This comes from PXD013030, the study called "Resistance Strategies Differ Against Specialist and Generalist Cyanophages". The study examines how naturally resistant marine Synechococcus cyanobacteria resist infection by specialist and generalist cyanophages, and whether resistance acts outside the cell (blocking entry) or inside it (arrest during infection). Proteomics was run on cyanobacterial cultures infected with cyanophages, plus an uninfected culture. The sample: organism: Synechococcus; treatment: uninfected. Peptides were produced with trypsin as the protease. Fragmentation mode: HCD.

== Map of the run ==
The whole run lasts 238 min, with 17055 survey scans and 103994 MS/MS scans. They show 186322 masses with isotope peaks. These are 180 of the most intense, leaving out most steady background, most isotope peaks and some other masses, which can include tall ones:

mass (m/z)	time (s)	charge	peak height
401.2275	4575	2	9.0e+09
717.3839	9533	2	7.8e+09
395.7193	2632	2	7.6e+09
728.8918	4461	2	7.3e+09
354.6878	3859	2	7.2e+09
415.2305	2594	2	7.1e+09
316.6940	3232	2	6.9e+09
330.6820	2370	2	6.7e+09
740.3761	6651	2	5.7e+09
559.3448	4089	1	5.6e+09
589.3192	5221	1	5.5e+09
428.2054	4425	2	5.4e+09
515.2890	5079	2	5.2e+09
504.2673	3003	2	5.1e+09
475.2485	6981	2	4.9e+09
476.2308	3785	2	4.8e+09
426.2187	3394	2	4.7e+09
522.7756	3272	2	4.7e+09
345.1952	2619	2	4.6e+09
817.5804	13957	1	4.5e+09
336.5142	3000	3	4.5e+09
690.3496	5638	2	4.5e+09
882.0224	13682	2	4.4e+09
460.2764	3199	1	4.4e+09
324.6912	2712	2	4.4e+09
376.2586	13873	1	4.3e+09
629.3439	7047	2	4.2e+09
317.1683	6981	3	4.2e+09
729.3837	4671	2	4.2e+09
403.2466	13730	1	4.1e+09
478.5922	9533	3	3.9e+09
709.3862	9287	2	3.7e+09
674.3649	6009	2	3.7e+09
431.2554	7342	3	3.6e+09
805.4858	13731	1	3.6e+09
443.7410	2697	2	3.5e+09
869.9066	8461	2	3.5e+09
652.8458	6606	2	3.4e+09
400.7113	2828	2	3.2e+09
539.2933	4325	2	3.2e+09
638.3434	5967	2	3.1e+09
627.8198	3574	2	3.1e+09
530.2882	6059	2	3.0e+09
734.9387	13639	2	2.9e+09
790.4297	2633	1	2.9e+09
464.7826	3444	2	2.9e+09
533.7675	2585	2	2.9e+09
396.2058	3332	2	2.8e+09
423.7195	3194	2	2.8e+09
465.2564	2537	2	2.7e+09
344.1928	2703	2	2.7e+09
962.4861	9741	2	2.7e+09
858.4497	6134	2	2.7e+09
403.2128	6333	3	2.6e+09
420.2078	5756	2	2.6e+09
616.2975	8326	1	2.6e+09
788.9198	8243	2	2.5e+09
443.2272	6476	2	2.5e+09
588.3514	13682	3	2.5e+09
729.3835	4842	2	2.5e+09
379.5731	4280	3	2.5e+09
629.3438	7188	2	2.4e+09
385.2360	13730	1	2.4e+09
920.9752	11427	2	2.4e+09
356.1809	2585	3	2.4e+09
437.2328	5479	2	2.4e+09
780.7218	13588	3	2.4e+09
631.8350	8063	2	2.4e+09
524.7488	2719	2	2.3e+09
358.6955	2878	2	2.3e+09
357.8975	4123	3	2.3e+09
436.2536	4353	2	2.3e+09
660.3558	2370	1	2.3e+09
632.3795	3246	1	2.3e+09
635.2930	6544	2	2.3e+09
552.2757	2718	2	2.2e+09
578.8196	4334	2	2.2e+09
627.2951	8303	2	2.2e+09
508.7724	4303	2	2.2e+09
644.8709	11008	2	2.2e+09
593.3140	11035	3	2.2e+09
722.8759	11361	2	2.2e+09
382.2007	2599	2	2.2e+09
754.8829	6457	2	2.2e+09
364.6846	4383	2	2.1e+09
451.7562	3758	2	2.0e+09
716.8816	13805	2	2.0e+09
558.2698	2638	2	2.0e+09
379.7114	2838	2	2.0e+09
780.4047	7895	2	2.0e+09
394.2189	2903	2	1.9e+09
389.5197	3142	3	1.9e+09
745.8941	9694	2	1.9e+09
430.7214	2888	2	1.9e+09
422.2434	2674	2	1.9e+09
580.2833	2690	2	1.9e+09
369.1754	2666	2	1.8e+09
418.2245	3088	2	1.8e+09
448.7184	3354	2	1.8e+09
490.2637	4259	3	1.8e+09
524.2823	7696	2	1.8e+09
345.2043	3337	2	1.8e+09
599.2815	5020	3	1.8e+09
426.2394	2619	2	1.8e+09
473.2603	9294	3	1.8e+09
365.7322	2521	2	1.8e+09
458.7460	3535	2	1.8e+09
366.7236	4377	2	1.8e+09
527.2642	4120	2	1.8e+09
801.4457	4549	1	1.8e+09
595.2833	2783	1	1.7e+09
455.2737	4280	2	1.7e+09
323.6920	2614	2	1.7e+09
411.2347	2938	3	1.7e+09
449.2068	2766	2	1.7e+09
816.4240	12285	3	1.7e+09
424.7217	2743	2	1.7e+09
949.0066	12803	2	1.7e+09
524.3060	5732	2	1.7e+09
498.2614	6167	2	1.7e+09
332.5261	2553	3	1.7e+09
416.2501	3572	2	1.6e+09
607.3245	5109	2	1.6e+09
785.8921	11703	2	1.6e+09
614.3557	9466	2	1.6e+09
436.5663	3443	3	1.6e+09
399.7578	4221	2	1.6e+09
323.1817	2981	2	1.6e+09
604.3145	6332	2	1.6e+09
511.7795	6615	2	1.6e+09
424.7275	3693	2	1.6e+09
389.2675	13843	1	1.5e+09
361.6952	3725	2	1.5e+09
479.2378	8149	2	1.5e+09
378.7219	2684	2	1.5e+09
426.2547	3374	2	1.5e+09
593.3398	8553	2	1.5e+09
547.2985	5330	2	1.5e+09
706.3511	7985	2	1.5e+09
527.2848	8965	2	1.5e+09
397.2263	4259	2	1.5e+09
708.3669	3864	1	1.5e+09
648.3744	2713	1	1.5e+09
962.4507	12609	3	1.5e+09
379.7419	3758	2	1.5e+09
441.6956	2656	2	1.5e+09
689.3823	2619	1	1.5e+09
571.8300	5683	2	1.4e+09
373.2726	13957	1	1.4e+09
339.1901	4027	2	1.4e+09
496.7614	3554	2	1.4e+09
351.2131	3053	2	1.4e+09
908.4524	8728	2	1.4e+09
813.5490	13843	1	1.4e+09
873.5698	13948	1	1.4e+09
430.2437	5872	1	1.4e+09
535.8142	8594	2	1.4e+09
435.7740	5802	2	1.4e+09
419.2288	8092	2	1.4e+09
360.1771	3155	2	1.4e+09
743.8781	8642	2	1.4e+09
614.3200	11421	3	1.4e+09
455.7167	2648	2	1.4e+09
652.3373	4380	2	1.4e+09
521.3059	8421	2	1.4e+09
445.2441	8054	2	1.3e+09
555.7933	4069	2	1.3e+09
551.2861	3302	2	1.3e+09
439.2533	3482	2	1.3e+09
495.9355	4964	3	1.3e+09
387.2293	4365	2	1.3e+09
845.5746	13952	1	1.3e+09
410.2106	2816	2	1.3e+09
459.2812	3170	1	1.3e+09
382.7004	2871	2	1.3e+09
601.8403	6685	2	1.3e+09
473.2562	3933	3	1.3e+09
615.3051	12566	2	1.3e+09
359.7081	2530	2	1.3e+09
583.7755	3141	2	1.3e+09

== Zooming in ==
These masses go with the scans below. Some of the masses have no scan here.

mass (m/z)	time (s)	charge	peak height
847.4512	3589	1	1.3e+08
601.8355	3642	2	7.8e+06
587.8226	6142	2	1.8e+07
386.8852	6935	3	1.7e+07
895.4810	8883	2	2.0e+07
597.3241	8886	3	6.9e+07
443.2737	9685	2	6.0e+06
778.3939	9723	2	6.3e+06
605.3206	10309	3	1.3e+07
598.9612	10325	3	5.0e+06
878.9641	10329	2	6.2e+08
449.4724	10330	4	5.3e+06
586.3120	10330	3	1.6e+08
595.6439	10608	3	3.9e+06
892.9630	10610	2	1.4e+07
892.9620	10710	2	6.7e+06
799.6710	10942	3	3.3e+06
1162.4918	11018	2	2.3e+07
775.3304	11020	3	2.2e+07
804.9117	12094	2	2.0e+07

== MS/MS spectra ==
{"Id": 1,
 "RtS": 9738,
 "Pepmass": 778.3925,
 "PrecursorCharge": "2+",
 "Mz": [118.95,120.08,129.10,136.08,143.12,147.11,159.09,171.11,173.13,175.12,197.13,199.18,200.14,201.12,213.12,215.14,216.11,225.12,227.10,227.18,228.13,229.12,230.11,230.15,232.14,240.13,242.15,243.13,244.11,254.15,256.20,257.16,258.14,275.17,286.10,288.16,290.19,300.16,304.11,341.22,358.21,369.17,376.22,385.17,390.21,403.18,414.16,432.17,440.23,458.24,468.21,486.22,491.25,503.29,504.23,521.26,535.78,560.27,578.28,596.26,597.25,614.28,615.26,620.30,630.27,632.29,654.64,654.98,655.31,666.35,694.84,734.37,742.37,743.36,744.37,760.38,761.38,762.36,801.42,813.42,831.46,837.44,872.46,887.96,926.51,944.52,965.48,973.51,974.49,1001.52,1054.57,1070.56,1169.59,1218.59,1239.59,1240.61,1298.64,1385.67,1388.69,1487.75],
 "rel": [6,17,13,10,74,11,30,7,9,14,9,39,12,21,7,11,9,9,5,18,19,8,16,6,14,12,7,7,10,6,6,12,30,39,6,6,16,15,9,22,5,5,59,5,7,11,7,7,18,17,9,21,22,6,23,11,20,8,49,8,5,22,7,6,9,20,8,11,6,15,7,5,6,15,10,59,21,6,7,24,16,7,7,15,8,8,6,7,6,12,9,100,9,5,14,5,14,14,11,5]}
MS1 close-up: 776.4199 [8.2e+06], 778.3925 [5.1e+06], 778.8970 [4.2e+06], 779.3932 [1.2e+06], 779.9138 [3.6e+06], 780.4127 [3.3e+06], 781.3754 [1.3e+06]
What each peak is:
m/z 175.12: y1+
m/z 232.14: y2+
m/z 801.42: y7+
m/z 872.46: y8+
m/z 973.51: y9+
m/z 1070.56: y10+
m/z 535.78: y10++
m/z 243.13: b2+
m/z 300.16: b3+
m/z 225.12: b2-H2O+
m/z 965.48: b9-NH3+
m/z 215.14: a2+
m/z 159.09: immonium W
Likeliest peptide: ELGWPTANLQVDGR - 90%

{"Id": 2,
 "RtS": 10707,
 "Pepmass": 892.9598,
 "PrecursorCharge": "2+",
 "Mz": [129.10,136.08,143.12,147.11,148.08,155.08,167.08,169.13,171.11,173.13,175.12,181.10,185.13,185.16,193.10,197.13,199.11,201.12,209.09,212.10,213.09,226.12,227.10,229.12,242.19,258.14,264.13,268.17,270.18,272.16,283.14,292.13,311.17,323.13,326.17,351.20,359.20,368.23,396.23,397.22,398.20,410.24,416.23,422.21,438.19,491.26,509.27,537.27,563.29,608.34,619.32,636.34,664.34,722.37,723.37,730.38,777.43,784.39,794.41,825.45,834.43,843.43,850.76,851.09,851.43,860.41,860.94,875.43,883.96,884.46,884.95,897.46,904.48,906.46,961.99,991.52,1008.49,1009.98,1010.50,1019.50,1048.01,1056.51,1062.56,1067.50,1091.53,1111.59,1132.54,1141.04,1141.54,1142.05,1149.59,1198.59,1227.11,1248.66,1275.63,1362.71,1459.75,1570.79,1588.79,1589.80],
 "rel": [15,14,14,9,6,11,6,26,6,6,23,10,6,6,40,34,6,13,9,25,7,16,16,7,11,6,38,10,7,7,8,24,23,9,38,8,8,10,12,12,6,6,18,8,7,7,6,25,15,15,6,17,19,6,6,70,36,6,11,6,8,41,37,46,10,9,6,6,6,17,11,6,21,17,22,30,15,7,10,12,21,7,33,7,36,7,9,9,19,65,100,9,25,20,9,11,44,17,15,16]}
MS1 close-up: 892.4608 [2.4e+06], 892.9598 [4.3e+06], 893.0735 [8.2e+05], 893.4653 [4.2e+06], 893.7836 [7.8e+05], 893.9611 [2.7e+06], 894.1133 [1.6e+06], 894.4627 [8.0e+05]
What each peak is:
m/z 175.12: y1+
m/z 359.20: y3+
m/z 416.23: y4+
m/z 563.29: y5+
m/z 664.34: y6+
m/z 777.43: y7+
m/z 991.52: y9+
m/z 1062.56: y10+
m/z 1149.59: y11+
m/z 1248.66: y12+
m/z 1362.71: y13+
m/z 1459.75: y14+
m/z 730.38: y14++
m/z 1588.79: y15+
m/z 843.43: y16++
m/z 197.13: b2+
m/z 326.17: b3+
m/z 537.27: b5+
m/z 636.34: b6+
m/z 723.37: b7+
m/z 794.41: b8+
m/z 1008.49: b10+
m/z 875.43: y8-NH3+
m/z 1570.79: y15-H2O+
m/z 834.43: y16-H2O++
m/z 169.13: a2+
m/z 509.27: a5+
m/z 608.34: a6+
m/z 883.96: parent-H2O++
m/z 884.46: parent-NH3++
m/z 143.12: int(AV-CO)
m/z 155.08: int(GP)
m/z 171.11: int(AV)
m/z 199.11: int(PT[Formyl]-CO)
m/z 201.12: int(DL-CO)
m/z 209.09: int(PT[Formyl]-H2O)
m/z 212.10: int(PN)
m/z 227.10: int(PT[Formyl])
m/z 229.12: int(DL)
m/z 258.14: int(VSA)
m/z 311.17: int(PNV)
m/z 398.20: int(PNVS)
m/z 1589.80: y15+ 13C
Likeliest peptide: VPT[Formyl]PNVSAVDLTFGPSR - 90%

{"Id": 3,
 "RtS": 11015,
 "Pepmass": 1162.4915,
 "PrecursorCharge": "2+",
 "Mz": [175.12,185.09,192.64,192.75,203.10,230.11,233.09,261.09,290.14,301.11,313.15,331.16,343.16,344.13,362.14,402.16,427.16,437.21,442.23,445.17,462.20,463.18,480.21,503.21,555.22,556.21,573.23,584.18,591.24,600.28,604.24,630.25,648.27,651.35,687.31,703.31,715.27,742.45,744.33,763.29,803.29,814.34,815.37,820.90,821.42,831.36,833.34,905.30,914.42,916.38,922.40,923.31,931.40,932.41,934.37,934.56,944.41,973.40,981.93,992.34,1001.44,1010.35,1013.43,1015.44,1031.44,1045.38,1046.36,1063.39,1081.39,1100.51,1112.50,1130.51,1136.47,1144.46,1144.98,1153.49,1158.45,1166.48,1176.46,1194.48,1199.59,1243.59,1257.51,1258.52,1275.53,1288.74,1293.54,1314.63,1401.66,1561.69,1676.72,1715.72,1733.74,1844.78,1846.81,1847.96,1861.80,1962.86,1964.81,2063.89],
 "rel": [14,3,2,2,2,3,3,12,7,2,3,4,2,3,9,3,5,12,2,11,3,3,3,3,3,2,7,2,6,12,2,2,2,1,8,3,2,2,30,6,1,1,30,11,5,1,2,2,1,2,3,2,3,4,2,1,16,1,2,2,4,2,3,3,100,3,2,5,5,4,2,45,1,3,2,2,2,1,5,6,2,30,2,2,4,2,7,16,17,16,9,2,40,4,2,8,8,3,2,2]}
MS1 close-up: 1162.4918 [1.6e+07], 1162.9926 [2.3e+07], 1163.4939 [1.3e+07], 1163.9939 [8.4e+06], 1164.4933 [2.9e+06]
What each peak is:
m/z 175.12: y1+
m/z 290.14: y2+
m/z 437.21: y3+
m/z 600.28: y4+
m/z 687.31: y5+
m/z 744.33: y6+
m/z 815.37: y7+
m/z 944.41: y8+
m/z 1031.44: y9+
m/z 1130.51: y10+
m/z 1243.59: y11+
m/z 1314.63: y12+
m/z 1401.66: y13+
m/z 1561.69: y14+
m/z 1676.72: y15+
m/z 1733.74: y16+
m/z 1861.80: y17+
m/z 931.40: y17++
m/z 1962.86: y18+
m/z 981.93: y18++
m/z 2063.89: y19+
m/z 261.09: b2+
m/z 362.14: b3+
m/z 463.18: b4+
m/z 591.24: b5+
m/z 648.27: b6+
m/z 763.29: b7+
m/z 1010.35: b9+
m/z 1081.39: b10+
m/z 1194.48: b11+
m/z 1293.54: b12+
m/z 1013.43: y9-H2O+
m/z 1112.50: y10-H2O+
m/z 1715.72: y16-H2O+
m/z 1844.78: y17-NH3+
m/z 922.40: y17-H2O++
m/z 973.40: y18-NH3++
m/z 344.13: b3-H2O+
m/z 445.17: b4-H2O+
m/z 573.23: b5-H2O+
m/z 630.25: b6-H2O+
m/z 992.34: b9-H2O+
m/z 1063.39: b10-H2O+
m/z 1176.46: b11-H2O+
m/z 1275.53: b12-H2O+
m/z 233.09: a2+
m/z 1166.48: a11+
m/z 1153.49: parent-H2O++
m/z 185.09: int(TT-H2O)
m/z 203.10: int(TT)
m/z 230.11: int(TQ)
m/z 301.11: int(QGD)
m/z 313.15: int(TTQ-H2O)
m/z 331.16: int(TTQ)
m/z 402.16: int(TQGD)
Likeliest peptide: METTQGDC[Carbamidomethyl]SALVSEAGSYFDR - 99%

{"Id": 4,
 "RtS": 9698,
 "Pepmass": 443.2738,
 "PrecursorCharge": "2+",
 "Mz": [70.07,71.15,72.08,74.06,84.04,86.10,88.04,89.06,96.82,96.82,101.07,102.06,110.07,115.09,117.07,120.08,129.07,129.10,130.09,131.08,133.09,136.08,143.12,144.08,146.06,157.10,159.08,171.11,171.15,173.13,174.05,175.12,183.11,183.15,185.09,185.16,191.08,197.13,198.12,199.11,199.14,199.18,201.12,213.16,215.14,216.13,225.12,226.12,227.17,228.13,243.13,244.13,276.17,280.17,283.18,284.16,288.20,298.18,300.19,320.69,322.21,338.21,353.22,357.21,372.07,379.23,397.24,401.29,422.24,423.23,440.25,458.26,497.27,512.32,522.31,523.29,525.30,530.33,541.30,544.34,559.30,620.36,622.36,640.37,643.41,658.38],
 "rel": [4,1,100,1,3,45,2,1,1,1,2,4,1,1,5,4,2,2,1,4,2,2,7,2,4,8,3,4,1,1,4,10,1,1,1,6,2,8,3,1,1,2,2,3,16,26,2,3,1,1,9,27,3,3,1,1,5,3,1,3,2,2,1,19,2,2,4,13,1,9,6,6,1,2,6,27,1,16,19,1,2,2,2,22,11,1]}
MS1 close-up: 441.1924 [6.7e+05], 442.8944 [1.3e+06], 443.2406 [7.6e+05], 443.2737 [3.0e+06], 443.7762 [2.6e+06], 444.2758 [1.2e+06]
What each peak is:
m/z 175.12: y1+
m/z 288.20: y2+
m/z 401.29: y3+
m/z 530.33: y4+
m/z 643.41: y5+
m/z 322.21: y5++
m/z 243.13: b2+
m/z 512.32: y4-H2O+
m/z 225.12: b2-H2O+
m/z 338.21: b3-H2O+
m/z 102.06: a1+
m/z 215.14: a2+
m/z 84.04: immonium E-H2O
m/z 86.10: immonium L/I
Likeliest peptide: ELLELLR - 98%

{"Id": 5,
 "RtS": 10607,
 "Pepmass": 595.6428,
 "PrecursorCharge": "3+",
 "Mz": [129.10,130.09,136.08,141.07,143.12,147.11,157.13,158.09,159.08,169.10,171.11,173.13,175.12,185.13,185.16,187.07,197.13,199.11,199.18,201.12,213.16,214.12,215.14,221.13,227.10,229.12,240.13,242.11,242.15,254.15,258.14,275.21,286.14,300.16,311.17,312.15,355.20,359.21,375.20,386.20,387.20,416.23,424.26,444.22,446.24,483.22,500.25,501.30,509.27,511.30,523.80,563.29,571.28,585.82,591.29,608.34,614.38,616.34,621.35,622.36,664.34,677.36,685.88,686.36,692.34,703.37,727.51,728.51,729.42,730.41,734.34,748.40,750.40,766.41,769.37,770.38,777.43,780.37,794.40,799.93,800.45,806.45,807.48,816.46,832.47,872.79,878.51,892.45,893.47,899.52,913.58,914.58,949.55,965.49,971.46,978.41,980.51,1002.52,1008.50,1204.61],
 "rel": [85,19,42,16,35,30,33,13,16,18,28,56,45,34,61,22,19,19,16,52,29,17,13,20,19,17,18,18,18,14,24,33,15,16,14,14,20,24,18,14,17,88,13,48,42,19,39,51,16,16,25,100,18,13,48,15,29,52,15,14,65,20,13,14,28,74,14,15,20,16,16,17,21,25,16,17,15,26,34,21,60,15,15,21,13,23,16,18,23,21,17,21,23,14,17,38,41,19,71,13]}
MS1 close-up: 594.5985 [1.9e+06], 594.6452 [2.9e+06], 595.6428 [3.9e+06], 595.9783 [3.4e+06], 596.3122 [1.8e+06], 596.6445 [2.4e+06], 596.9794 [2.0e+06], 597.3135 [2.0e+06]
The same neutral mass as scan 2, at another charge, but 2 min earlier. A modification may sit on another residue here, which would move the fragments between the two sites. The peaks in common include scan 2's b8+, b10+, y1+, y3+, y4+, y5+, y6+ and y7+.
What each peak is:
m/z 175.12: y1+
m/z 359.21: y3+
m/z 416.23: y4+
m/z 563.29: y5+
m/z 664.34: y6+
m/z 777.43: y7+
m/z 892.45: y8+
m/z 197.13: b2+
m/z 509.27: b5+
m/z 608.34: b6+
m/z 794.40: b8+
m/z 893.47: b9+
m/z 1008.50: b10+
m/z 158.09: y1-NH3+
m/z 1204.61: b12-H2O+
m/z 766.41: a8+
m/z 980.51: a10+
m/z 242.11: int(GPS)
m/z 286.14: int(VS[Formyl]A)
m/z 311.17: int(PNV)
Likeliest peptide: VPTPNVS[Formyl]AVDLTFGPSR - 65%; else other - 35%

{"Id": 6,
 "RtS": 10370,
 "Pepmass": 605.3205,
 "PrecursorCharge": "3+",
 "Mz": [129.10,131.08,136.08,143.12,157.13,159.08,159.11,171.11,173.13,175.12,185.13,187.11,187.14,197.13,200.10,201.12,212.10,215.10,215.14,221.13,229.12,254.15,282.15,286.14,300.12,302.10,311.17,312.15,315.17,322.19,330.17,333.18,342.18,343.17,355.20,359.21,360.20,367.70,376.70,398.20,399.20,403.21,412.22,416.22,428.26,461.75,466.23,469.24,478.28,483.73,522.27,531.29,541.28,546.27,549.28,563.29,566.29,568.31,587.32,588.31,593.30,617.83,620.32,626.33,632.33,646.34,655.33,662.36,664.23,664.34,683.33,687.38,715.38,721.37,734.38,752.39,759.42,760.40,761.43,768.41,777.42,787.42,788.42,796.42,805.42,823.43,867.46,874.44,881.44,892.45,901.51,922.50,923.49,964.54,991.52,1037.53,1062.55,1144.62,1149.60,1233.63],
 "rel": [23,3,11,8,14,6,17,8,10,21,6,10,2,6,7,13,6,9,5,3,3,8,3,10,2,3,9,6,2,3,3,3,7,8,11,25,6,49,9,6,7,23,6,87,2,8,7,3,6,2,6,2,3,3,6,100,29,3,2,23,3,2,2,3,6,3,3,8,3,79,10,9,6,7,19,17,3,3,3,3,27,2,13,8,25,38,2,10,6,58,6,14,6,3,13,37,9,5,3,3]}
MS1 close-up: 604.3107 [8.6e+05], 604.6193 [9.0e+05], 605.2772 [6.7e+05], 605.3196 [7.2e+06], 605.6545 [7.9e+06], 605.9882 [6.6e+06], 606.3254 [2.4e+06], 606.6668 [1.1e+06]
Relative to scan 2, the neutral mass is about 29.03 Da heavier. Recurring here: that scan's y3+, y4+, y5+, y6+, y7+, y9+, y10+ and y11+. Shifted by that mass: scan 2's b3+ to 355.20, b5+ to 566.29, b7+ to 752.39, b8+ to 823.43, b10+ to 1037.53.
What each peak is:
m/z 175.12: y1+
m/z 359.21: y3+
m/z 416.22: y4+
m/z 563.29: y5+
m/z 282.15: y5++
m/z 664.34: y6+
m/z 777.42: y7+
m/z 892.45: y8+
m/z 991.52: y9+
m/z 1062.55: y10+
m/z 1149.60: y11+
m/z 254.15: b2+
m/z 355.20: b3+
m/z 566.29: b5+
m/z 752.39: b7+
m/z 823.43: b8+
m/z 922.50: b9+
m/z 1037.53: b10+
m/z 342.18: y3-NH3+
m/z 399.20: y4-NH3+
m/z 200.10: y4-NH3++
m/z 546.27: y5-NH3+
m/z 759.42: y7-H2O+
m/z 760.40: y7-NH3+
m/z 874.44: y8-H2O+
m/z 721.37: y14-H2O++
m/z 734.38: b7-H2O+
m/z 805.42: b8-H2O+
m/z 129.10: a1+
m/z 131.08: int(SA-CO)
m/z 143.12: int(AV-CO)
m/z 159.08: int(SA)
m/z 159.11: int(VS-CO)
m/z 171.11: int(AV)
m/z 187.11: int(VS)
m/z 187.14: int(LT-CO)
m/z 197.13: int(LT-H2O)
m/z 201.12: int(DL-CO)
m/z 212.10: int(PN)
m/z 215.10: int(VD)
m/z 215.14: int(LT)
m/z 229.12: int(DL)
m/z 286.14: int(AVD)
m/z 311.17: int(PNV)
m/z 312.15: int(DLT-H2O)
m/z 330.17: int(DLT)
m/z 398.20: int(PNVS)
m/z 412.22: int(TPNV)
m/z 469.24: int(PNVSA)
m/z 568.31: int(PNVSAV)
Likeliest peptide: [Carbamidomethyl]-VPTPNVSAVDLTFGPSR - 70%; else other - 30%

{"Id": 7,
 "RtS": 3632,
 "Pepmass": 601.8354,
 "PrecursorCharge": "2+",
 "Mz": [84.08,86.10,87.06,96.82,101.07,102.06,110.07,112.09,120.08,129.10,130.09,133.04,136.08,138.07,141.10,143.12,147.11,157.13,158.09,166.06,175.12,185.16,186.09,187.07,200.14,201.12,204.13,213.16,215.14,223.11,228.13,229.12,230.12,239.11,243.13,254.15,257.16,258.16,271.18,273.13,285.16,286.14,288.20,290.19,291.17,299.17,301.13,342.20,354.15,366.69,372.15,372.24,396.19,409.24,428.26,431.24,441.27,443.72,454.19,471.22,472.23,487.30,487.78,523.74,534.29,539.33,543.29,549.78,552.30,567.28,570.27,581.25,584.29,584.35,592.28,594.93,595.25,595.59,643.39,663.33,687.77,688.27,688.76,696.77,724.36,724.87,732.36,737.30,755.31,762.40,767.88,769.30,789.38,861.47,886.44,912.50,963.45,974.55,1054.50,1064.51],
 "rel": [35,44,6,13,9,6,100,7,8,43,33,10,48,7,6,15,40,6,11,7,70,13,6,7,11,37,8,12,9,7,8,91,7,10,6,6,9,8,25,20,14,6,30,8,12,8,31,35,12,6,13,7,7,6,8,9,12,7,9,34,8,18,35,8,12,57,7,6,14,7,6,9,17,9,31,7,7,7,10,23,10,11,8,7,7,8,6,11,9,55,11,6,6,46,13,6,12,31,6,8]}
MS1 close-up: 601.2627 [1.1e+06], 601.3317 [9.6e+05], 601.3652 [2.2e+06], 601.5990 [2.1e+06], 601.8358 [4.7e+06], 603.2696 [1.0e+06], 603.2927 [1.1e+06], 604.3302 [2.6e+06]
What each peak is:
m/z 147.11: y1+
m/z 291.17: y3+
m/z 534.29: y5+
m/z 663.33: y6+
m/z 762.40: y7+
m/z 861.47: y8+
m/z 431.24: y8++
m/z 974.55: y9+
m/z 487.78: y9++
m/z 552.30: y10++
m/z 229.12: b2+
m/z 342.20: b3+
m/z 441.27: b4+
m/z 912.50: b8+
m/z 129.10: y1-H2O+
m/z 130.09: y1-NH3+
m/z 543.29: y10-H2O++
m/z 201.12: a2+
m/z 84.08: immonium K-NH3
m/z 86.10: immonium L/I
m/z 102.06: immonium E
Likeliest peptide: VEIVVEKDGSK - 99%

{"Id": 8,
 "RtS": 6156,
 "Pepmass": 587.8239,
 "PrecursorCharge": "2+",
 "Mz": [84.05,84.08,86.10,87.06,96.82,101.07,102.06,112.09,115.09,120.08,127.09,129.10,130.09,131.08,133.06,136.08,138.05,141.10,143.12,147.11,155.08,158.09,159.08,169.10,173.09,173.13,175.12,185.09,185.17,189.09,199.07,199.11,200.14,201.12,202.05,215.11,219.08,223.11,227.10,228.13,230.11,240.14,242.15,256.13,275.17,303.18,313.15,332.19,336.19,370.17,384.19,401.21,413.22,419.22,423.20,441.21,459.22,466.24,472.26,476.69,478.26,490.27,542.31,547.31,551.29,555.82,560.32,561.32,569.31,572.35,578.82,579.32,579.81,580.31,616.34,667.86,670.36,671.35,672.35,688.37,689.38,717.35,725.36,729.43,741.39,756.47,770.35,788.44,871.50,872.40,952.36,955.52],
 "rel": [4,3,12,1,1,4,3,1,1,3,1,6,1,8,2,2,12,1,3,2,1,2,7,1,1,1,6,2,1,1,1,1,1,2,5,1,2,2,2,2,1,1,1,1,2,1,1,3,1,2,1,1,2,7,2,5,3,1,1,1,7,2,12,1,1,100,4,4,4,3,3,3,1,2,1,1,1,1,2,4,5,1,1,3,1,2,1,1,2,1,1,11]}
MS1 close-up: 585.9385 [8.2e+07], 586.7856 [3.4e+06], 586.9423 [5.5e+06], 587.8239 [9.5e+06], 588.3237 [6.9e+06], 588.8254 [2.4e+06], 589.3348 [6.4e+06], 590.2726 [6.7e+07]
What each peak is:
m/z 175.12: y1+
m/z 572.35: y6+
m/z 756.47: y8+
m/z 871.50: y9+
m/z 158.09: y1-NH3+
m/z 215.11: y2-NH3+
m/z 555.82: parent-CH4SO++
m/z 578.82: parent-H2O++
m/z 86.10: immonium L/I
m/z 112.09: immonium R-NH3
m/z 579.32: parent-H2O++ 13C
Likeliest peptide: M[Oxidation]RDAIGGLIGR - 90%

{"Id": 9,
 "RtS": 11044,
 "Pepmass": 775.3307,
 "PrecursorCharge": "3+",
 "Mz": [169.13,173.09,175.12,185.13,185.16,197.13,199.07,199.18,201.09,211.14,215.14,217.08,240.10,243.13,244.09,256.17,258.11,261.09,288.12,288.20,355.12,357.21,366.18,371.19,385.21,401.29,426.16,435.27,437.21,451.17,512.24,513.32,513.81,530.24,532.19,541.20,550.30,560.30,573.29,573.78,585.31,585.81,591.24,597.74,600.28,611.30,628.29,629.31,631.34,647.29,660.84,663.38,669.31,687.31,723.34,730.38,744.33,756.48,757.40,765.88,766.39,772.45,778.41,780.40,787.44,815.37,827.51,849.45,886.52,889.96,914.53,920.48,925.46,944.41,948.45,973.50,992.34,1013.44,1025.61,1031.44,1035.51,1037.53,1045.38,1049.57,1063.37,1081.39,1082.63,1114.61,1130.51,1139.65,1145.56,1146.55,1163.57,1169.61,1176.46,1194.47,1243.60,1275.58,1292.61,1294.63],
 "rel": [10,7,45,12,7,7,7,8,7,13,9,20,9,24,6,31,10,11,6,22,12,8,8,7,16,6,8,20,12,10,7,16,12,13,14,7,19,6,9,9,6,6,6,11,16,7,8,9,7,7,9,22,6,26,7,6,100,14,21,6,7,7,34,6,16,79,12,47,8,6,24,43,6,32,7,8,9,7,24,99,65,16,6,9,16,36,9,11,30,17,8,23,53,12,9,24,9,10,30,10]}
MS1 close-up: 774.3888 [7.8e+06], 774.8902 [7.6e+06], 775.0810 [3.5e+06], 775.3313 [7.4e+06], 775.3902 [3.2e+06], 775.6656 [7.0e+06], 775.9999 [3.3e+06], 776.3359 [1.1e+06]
Same neutral mass as scan 3, at another charge and at about the same time. The peaks in common include that scan's y4+, y5+, y6+, y7+, y8+, y9+, y10+ and y11+.
What each peak is:
m/z 175.12: y1+
m/z 437.21: y3+
m/z 600.28: y4+
m/z 687.31: y5+
m/z 744.33: y6+
m/z 815.37: y7+
m/z 944.41: y8+
m/z 1031.44: y9+
m/z 1130.51: y10+
m/z 1243.60: y11+
m/z 261.09: b2+
m/z 591.24: b5+
m/z 1081.39: b10+
m/z 1194.47: b11+
m/z 1013.44: y9-H2O+
m/z 992.34: b9-H2O+
m/z 1176.46: b11-H2O+
m/z 240.10: int(EAG-H2O)
m/z 258.11: int(EAG)
m/z 288.12: int(SEA)
Likeliest peptide: METTQGDC[Carbamidomethyl]SALVSEAGSYFDR - 99%
Likely interfering peptide: AALEQDAADLDFLR (2+, m/z 774.39): b3+ 256.17, y2+ 288.20, b4+ 385.21, y3+ 435.27, y4+ 550.30, b6+ 628.29, y5+ 663.38, y6+ 778.41, y7+ 849.45, y8+ 920.48, y9+ 1035.51, y10+ 1163.57, y11+ 1292.61

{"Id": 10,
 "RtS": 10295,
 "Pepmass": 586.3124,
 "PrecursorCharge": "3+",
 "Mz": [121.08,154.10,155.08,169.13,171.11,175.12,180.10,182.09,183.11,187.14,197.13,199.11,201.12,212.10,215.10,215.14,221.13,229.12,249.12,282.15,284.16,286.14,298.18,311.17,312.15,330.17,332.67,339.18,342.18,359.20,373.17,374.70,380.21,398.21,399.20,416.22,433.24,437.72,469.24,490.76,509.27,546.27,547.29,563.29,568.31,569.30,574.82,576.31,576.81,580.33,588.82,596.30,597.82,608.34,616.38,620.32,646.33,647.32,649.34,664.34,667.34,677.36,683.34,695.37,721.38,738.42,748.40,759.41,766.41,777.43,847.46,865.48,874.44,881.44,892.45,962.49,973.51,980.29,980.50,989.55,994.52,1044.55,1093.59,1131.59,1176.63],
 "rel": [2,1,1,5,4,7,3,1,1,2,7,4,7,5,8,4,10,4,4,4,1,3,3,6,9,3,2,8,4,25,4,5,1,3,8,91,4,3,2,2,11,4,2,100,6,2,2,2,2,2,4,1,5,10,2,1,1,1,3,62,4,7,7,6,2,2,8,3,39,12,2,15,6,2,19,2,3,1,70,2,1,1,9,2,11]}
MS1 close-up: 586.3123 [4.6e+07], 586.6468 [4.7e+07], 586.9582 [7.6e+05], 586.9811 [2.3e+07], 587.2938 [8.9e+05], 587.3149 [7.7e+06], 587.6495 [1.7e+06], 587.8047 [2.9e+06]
Against scan 2, the neutral mass is about 27.99 Da lighter. The peaks in common include that scan's b2+, y1+, y3+, y4+, y5+, y6+ and y7+. Shifted by that mass: that scan's b3+ to 298.18, b5+ to 509.27, b6+ to 608.34, b7+ to 695.37, b8+ to 766.41.
What each peak is:
m/z 175.12: y1+
m/z 359.20: y3+
m/z 180.10: y3++
m/z 416.22: y4+
m/z 563.29: y5+
m/z 282.15: y5++
m/z 664.34: y6+
m/z 332.67: y6++
m/z 777.43: y7+
m/z 892.45: y8+
m/z 197.13: b2+
m/z 298.18: b3+
m/z 509.27: b5+
m/z 608.34: b6+
m/z 695.37: b7+
m/z 766.41: b8+
m/z 865.48: b9+
m/z 980.50: b10+
m/z 1093.59: b11+
m/z 342.18: y3-NH3+
m/z 399.20: y4-NH3+
m/z 546.27: y5-NH3+
m/z 646.33: y6-H2O+
m/z 647.32: y6-NH3+
m/z 759.41: y7-H2O+
m/z 380.21: y7-H2O++
m/z 874.44: y8-H2O+
m/z 437.72: y8-H2O++
m/z 973.51: y9-H2O+
m/z 1044.55: y10-H2O+
m/z 1131.59: y11-H2O+
m/z 721.38: y14-H2O++
m/z 677.36: b7-H2O+
m/z 748.40: b8-H2O+
m/z 847.46: b9-H2O+
m/z 962.49: b10-H2O+
m/z 1176.63: b12-H2O+
m/z 169.13: a2+
m/z 738.42: a8+
m/z 155.08: int(GP)
m/z 171.11: int(AV)
m/z 187.14: int(LT-CO)
m/z 199.11: int(PT)
m/z 201.12: int(DL-CO)
m/z 212.10: int(PN)
m/z 215.10: int(VD)
m/z 215.14: int(LT)
m/z 221.13: int(TF-CO)
m/z 229.12: int(DL)
m/z 249.12: int(TF)
m/z 286.14: int(AVD)
m/z 311.17: int(PNV)
m/z 312.15: int(DLT-H2O)
m/z 330.17: int(DLT)
m/z 373.17: int(SAVD)
m/z 469.24: int(PNVSA)
m/z 568.31: int(PNVSAV)
m/z 596.30: int(PTPNVS)
Likeliest peptide: VPTPNVSAVDLTFGPSR - 98%

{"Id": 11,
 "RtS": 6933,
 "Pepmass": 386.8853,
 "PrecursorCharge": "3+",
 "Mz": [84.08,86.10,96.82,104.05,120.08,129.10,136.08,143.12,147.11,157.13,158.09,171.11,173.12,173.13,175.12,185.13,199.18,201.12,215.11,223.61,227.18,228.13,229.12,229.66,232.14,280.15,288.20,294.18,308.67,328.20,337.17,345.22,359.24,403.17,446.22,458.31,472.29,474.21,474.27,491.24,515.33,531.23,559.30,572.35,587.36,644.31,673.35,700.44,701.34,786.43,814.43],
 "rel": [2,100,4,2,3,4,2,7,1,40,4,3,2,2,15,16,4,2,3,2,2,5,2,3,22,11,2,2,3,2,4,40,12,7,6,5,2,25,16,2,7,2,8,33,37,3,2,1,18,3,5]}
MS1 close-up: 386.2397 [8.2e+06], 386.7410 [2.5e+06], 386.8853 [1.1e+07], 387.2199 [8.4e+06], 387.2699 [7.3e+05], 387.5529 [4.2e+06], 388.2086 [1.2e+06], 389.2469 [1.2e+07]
What each peak is:
m/z 175.12: y1+
m/z 232.14: y2+
m/z 345.22: y3+
m/z 173.12: y3++
m/z 458.31: y4+
m/z 229.66: y4++
m/z 515.33: y5+
m/z 572.35: y6+
m/z 403.17: b3+
m/z 474.21: b4+
m/z 644.31: b6+
m/z 701.34: b7+
m/z 814.43: b8+
m/z 158.09: y1-NH3+
m/z 215.11: y2-NH3+
m/z 328.20: y3-NH3+
m/z 446.22: a4+
m/z 673.35: a7+
m/z 786.43: a8+
m/z 143.12: int(IG-CO)
m/z 157.13: int(AI-CO)
m/z 171.11: int(IG)
m/z 185.13: int(AI)
m/z 199.18: int(LI-CO)
m/z 227.18: int(LI)
m/z 228.13: int(IGG)
m/z 86.10: immonium L/I
m/z 104.05: immonium M
Likeliest peptide: MRDAIGGLIGR - 99%

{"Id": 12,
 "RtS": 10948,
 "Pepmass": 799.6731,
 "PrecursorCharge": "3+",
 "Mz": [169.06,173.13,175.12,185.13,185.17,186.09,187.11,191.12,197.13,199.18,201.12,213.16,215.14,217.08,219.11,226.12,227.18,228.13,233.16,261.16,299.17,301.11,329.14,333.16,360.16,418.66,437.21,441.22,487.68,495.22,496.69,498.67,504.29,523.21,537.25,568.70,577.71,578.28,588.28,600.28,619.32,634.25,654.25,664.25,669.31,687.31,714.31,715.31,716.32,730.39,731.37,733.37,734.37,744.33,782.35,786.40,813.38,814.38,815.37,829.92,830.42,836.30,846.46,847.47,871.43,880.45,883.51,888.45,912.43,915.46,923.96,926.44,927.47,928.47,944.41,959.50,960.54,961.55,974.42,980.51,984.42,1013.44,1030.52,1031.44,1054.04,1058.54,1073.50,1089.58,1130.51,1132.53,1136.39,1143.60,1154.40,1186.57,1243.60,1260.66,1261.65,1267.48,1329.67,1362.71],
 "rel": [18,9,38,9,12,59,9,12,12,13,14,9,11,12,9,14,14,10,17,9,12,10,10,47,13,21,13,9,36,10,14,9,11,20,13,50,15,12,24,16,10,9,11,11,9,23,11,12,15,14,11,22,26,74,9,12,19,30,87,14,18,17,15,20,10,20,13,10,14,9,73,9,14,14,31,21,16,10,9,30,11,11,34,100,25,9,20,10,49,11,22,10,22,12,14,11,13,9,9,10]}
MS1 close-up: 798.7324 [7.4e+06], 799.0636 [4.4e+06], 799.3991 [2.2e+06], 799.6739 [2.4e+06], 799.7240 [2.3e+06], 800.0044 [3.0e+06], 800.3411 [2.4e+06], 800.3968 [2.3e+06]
What each peak is:
m/z 175.12: y1+
m/z 437.21: y3+
m/z 219.11: y3++
m/z 600.28: y4+
m/z 687.31: y5+
m/z 744.33: y6+
m/z 815.37: y7+
m/z 944.41: y8+
m/z 1031.44: y9+
m/z 1130.51: y10+
m/z 1243.60: y11+
m/z 836.30: b7+
m/z 1154.40: b10+
m/z 1267.48: b11+
m/z 1013.44: y9-H2O+
m/z 1136.39: b10-H2O+
m/z 301.11: int(QGD)
Likeliest peptide: M[Oxidation]E[Carbamidomethyl]TTQGDC[Carbamidomethyl]SALVSEAGSYFDR - 30%; else M[Oxidation]ETTQGD[Carbamidomethyl]C[Carbamidomethyl]SALVSEAGSYFDR - 20%; else [Carbamidomethyl]-M[Oxidation]ETTQGDC[Carbamidomethyl]SALVSEAGSYFDR - 5%; else other - 45%

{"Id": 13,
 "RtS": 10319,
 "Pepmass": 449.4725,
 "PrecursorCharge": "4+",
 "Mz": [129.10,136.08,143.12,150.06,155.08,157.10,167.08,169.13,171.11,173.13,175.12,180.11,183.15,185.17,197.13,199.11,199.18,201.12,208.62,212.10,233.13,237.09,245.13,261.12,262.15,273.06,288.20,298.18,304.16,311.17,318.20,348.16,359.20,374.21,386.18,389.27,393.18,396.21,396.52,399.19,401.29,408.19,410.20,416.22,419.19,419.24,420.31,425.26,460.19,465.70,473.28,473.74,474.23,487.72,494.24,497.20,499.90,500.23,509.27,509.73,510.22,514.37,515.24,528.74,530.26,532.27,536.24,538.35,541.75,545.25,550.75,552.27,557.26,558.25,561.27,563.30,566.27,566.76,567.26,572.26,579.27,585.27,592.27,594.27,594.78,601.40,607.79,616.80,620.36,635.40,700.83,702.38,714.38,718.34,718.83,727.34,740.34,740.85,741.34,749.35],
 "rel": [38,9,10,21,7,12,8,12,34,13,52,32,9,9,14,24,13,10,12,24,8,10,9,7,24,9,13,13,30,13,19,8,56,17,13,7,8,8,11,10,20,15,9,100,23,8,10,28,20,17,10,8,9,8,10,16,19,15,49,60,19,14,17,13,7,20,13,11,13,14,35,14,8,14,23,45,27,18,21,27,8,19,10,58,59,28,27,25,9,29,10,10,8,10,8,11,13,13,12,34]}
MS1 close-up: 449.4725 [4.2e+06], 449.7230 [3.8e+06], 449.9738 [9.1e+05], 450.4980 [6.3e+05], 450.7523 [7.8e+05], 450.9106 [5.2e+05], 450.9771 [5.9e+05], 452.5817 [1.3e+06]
Relative to scan 10, the neutral mass is about 37.95 Da heavier. Shared peaks include that scan's b2+, b3+, b5+, y1+, y3+, y3++, y4+ and y5+.
What each peak is:
m/z 175.12: y1+
m/z 262.15: y2+
m/z 359.20: y3+
m/z 180.11: y3++
m/z 416.22: y4+
m/z 208.62: y4++
m/z 563.30: y5+
m/z 465.70: y8++
m/z 515.24: y9++
m/z 550.75: y10++
m/z 594.27: y11++
m/z 700.83: y13++
m/z 749.35: y14++
m/z 197.13: b2+
m/z 298.18: b3+
m/z 509.27: b5+
m/z 541.75: y10-H2O++
m/z 585.27: y11-H2O++
m/z 740.34: y14-H2O++
m/z 169.13: a2+
m/z 311.17: int(PNV)
m/z 410.20: int(PTPN)
m/z 594.78: y11++ 13C
m/z 740.85: y14-H2O++ 13C
Likeliest peptide: VPTPNVSAVDLTFGPSR with a calcium ion in place of two protons (+37.947 Da) (unlocalised) - 90%

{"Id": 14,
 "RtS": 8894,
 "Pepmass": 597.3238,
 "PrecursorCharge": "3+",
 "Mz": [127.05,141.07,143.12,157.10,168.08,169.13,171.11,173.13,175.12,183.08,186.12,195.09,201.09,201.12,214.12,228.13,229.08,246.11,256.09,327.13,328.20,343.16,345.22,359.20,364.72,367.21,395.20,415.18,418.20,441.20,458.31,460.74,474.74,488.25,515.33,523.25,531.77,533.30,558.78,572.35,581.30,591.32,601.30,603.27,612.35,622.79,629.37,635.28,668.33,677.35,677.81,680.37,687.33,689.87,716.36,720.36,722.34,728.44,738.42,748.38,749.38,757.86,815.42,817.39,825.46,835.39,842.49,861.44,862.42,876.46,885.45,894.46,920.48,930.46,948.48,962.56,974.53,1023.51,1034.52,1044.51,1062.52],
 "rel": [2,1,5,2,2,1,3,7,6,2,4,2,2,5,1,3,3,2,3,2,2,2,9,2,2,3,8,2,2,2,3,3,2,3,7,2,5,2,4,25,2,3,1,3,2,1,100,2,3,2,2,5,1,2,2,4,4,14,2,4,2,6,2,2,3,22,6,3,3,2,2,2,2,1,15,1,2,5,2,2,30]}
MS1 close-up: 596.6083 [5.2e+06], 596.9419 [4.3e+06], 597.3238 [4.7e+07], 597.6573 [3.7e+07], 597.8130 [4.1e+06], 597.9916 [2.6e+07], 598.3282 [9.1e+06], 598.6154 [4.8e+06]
What each peak is:
m/z 175.12: y1+
m/z 345.22: y3+
m/z 458.31: y4+
m/z 515.33: y5+
m/z 572.35: y6+
m/z 629.37: y7+
m/z 728.44: y8+
m/z 364.72: y8++
m/z 842.49: y9+
m/z 201.12: b2+
m/z 395.20: b4+
m/z 591.32: b6+
m/z 720.36: b7+
m/z 835.39: b8+
m/z 418.20: b8++
m/z 948.48: b9+
m/z 474.74: b9++
m/z 1062.52: b10+
m/z 531.77: b10++
m/z 581.30: b11++
m/z 328.20: y3-NH3+
m/z 612.35: y7-NH3+
m/z 825.46: y9-NH3+
m/z 689.87: y14-NH3++
m/z 817.39: b8-H2O+
m/z 1044.51: b10-H2O+
m/z 523.25: b10-NH3++
m/z 601.30: b12-NH3++
m/z 173.13: a2+
m/z 367.21: a4+
m/z 920.48: a9+
m/z 1034.52: a10+
m/z 143.12: int(LG-CO)
m/z 157.10: int(VG)
m/z 171.11: int(LG)
m/z 186.12: int(NV-CO)
m/z 195.09: int(GH)
m/z 214.12: int(NV)
m/z 228.13: int(LN)
m/z 343.16: int(DLN)
m/z 441.20: int(PVED)
m/z 668.33: int(PVEDLN)
Likeliest peptide: SLGHPVEDLNVGGGLGIR - 99%

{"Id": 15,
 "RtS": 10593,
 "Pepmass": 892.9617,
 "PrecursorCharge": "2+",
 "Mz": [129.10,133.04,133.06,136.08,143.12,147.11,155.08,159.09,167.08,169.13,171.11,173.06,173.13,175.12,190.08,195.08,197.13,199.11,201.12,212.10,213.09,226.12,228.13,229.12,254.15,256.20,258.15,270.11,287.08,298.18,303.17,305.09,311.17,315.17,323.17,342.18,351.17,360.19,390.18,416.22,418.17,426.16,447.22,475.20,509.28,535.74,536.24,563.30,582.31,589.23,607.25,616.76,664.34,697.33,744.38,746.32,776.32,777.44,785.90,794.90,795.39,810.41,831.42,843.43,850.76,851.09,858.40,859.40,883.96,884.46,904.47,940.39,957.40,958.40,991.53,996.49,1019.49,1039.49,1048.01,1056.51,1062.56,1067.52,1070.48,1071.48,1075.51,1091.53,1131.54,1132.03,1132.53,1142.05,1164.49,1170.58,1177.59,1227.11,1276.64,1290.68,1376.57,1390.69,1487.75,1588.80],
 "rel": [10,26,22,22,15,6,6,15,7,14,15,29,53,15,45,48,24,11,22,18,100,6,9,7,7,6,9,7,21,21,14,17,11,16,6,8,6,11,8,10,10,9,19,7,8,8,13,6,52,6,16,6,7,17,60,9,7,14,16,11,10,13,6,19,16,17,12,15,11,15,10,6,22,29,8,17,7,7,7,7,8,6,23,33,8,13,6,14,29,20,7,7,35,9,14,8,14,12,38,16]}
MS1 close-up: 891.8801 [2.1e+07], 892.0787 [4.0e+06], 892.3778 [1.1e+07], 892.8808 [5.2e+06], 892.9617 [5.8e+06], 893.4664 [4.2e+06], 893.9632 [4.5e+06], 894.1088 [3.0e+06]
Same precursor as scan 2, but 2 min earlier. A modification may sit on another residue here, which would move the fragments between the two sites. Recurring here: that scan's y1+, y4+, y5+, y6+, y9+, y10+, y15+ and y16++.
What each peak is:
m/z 175.12: y1+
m/z 416.22: y4+
m/z 563.30: y5+
m/z 664.34: y6+
m/z 991.53: y9+
m/z 1062.56: y10+
m/z 1177.59: y11+
m/z 1276.64: y12+
m/z 1390.69: y13+
m/z 1487.75: y14+
m/z 744.38: y14++
m/z 1588.80: y15+
m/z 794.90: y15++
m/z 843.43: y16++
m/z 197.13: b2+
m/z 298.18: b3+
m/z 509.28: b5+
m/z 342.18: y3-NH3+
m/z 785.90: y15-H2O++
m/z 169.13: a2+
m/z 883.96: parent-H2O++
m/z 884.46: parent-NH3++
m/z 311.17: int(PNV)
Likeliest peptide: VPTPNVS[Formyl]AVDLTFGPSR - 90%

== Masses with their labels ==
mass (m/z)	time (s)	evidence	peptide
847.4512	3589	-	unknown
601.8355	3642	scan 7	VEIVVEKDGSK
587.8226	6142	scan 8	M[Oxidation]RDAIGGLIGR
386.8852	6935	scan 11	MRDAIGGLIGR
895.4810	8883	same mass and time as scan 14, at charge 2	SLGHPVEDLNVGGGLGIR
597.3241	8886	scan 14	SLGHPVEDLNVGGGLGIR
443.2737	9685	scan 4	ELLELLR
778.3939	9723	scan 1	ELGWPTANLQVDGR
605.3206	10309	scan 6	[Carbamidomethyl]-VPTPNVSAVDLTFGPSR (uncertain)
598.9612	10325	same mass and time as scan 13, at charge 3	VPTPNVSAVDLTFGPSR and a calcium ion in place of two protons (+37.947 Da), position not fixed by the fragments
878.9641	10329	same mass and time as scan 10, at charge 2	VPTPNVSAVDLTFGPSR
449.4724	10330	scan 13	VPTPNVSAVDLTFGPSR and a calcium ion in place of two protons (+37.947 Da), position not fixed by the fragments
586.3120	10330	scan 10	VPTPNVSAVDLTFGPSR
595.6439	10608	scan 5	VPTPNVS[Formyl]AVDLTFGPSR (uncertain)
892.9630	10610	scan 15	VPTPNVS[Formyl]AVDLTFGPSR
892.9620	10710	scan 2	VPT[Formyl]PNVSAVDLTFGPSR
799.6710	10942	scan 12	M[Oxidation]E[Carbamidomethyl]TTQGDC[Carbamidomethyl]SALVSEAGSYFDR (only a guess)
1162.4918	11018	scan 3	METTQGDC[Carbamidomethyl]SALVSEAGSYFDR
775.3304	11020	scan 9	METTQGDC[Carbamidomethyl]SALVSEAGSYFDR
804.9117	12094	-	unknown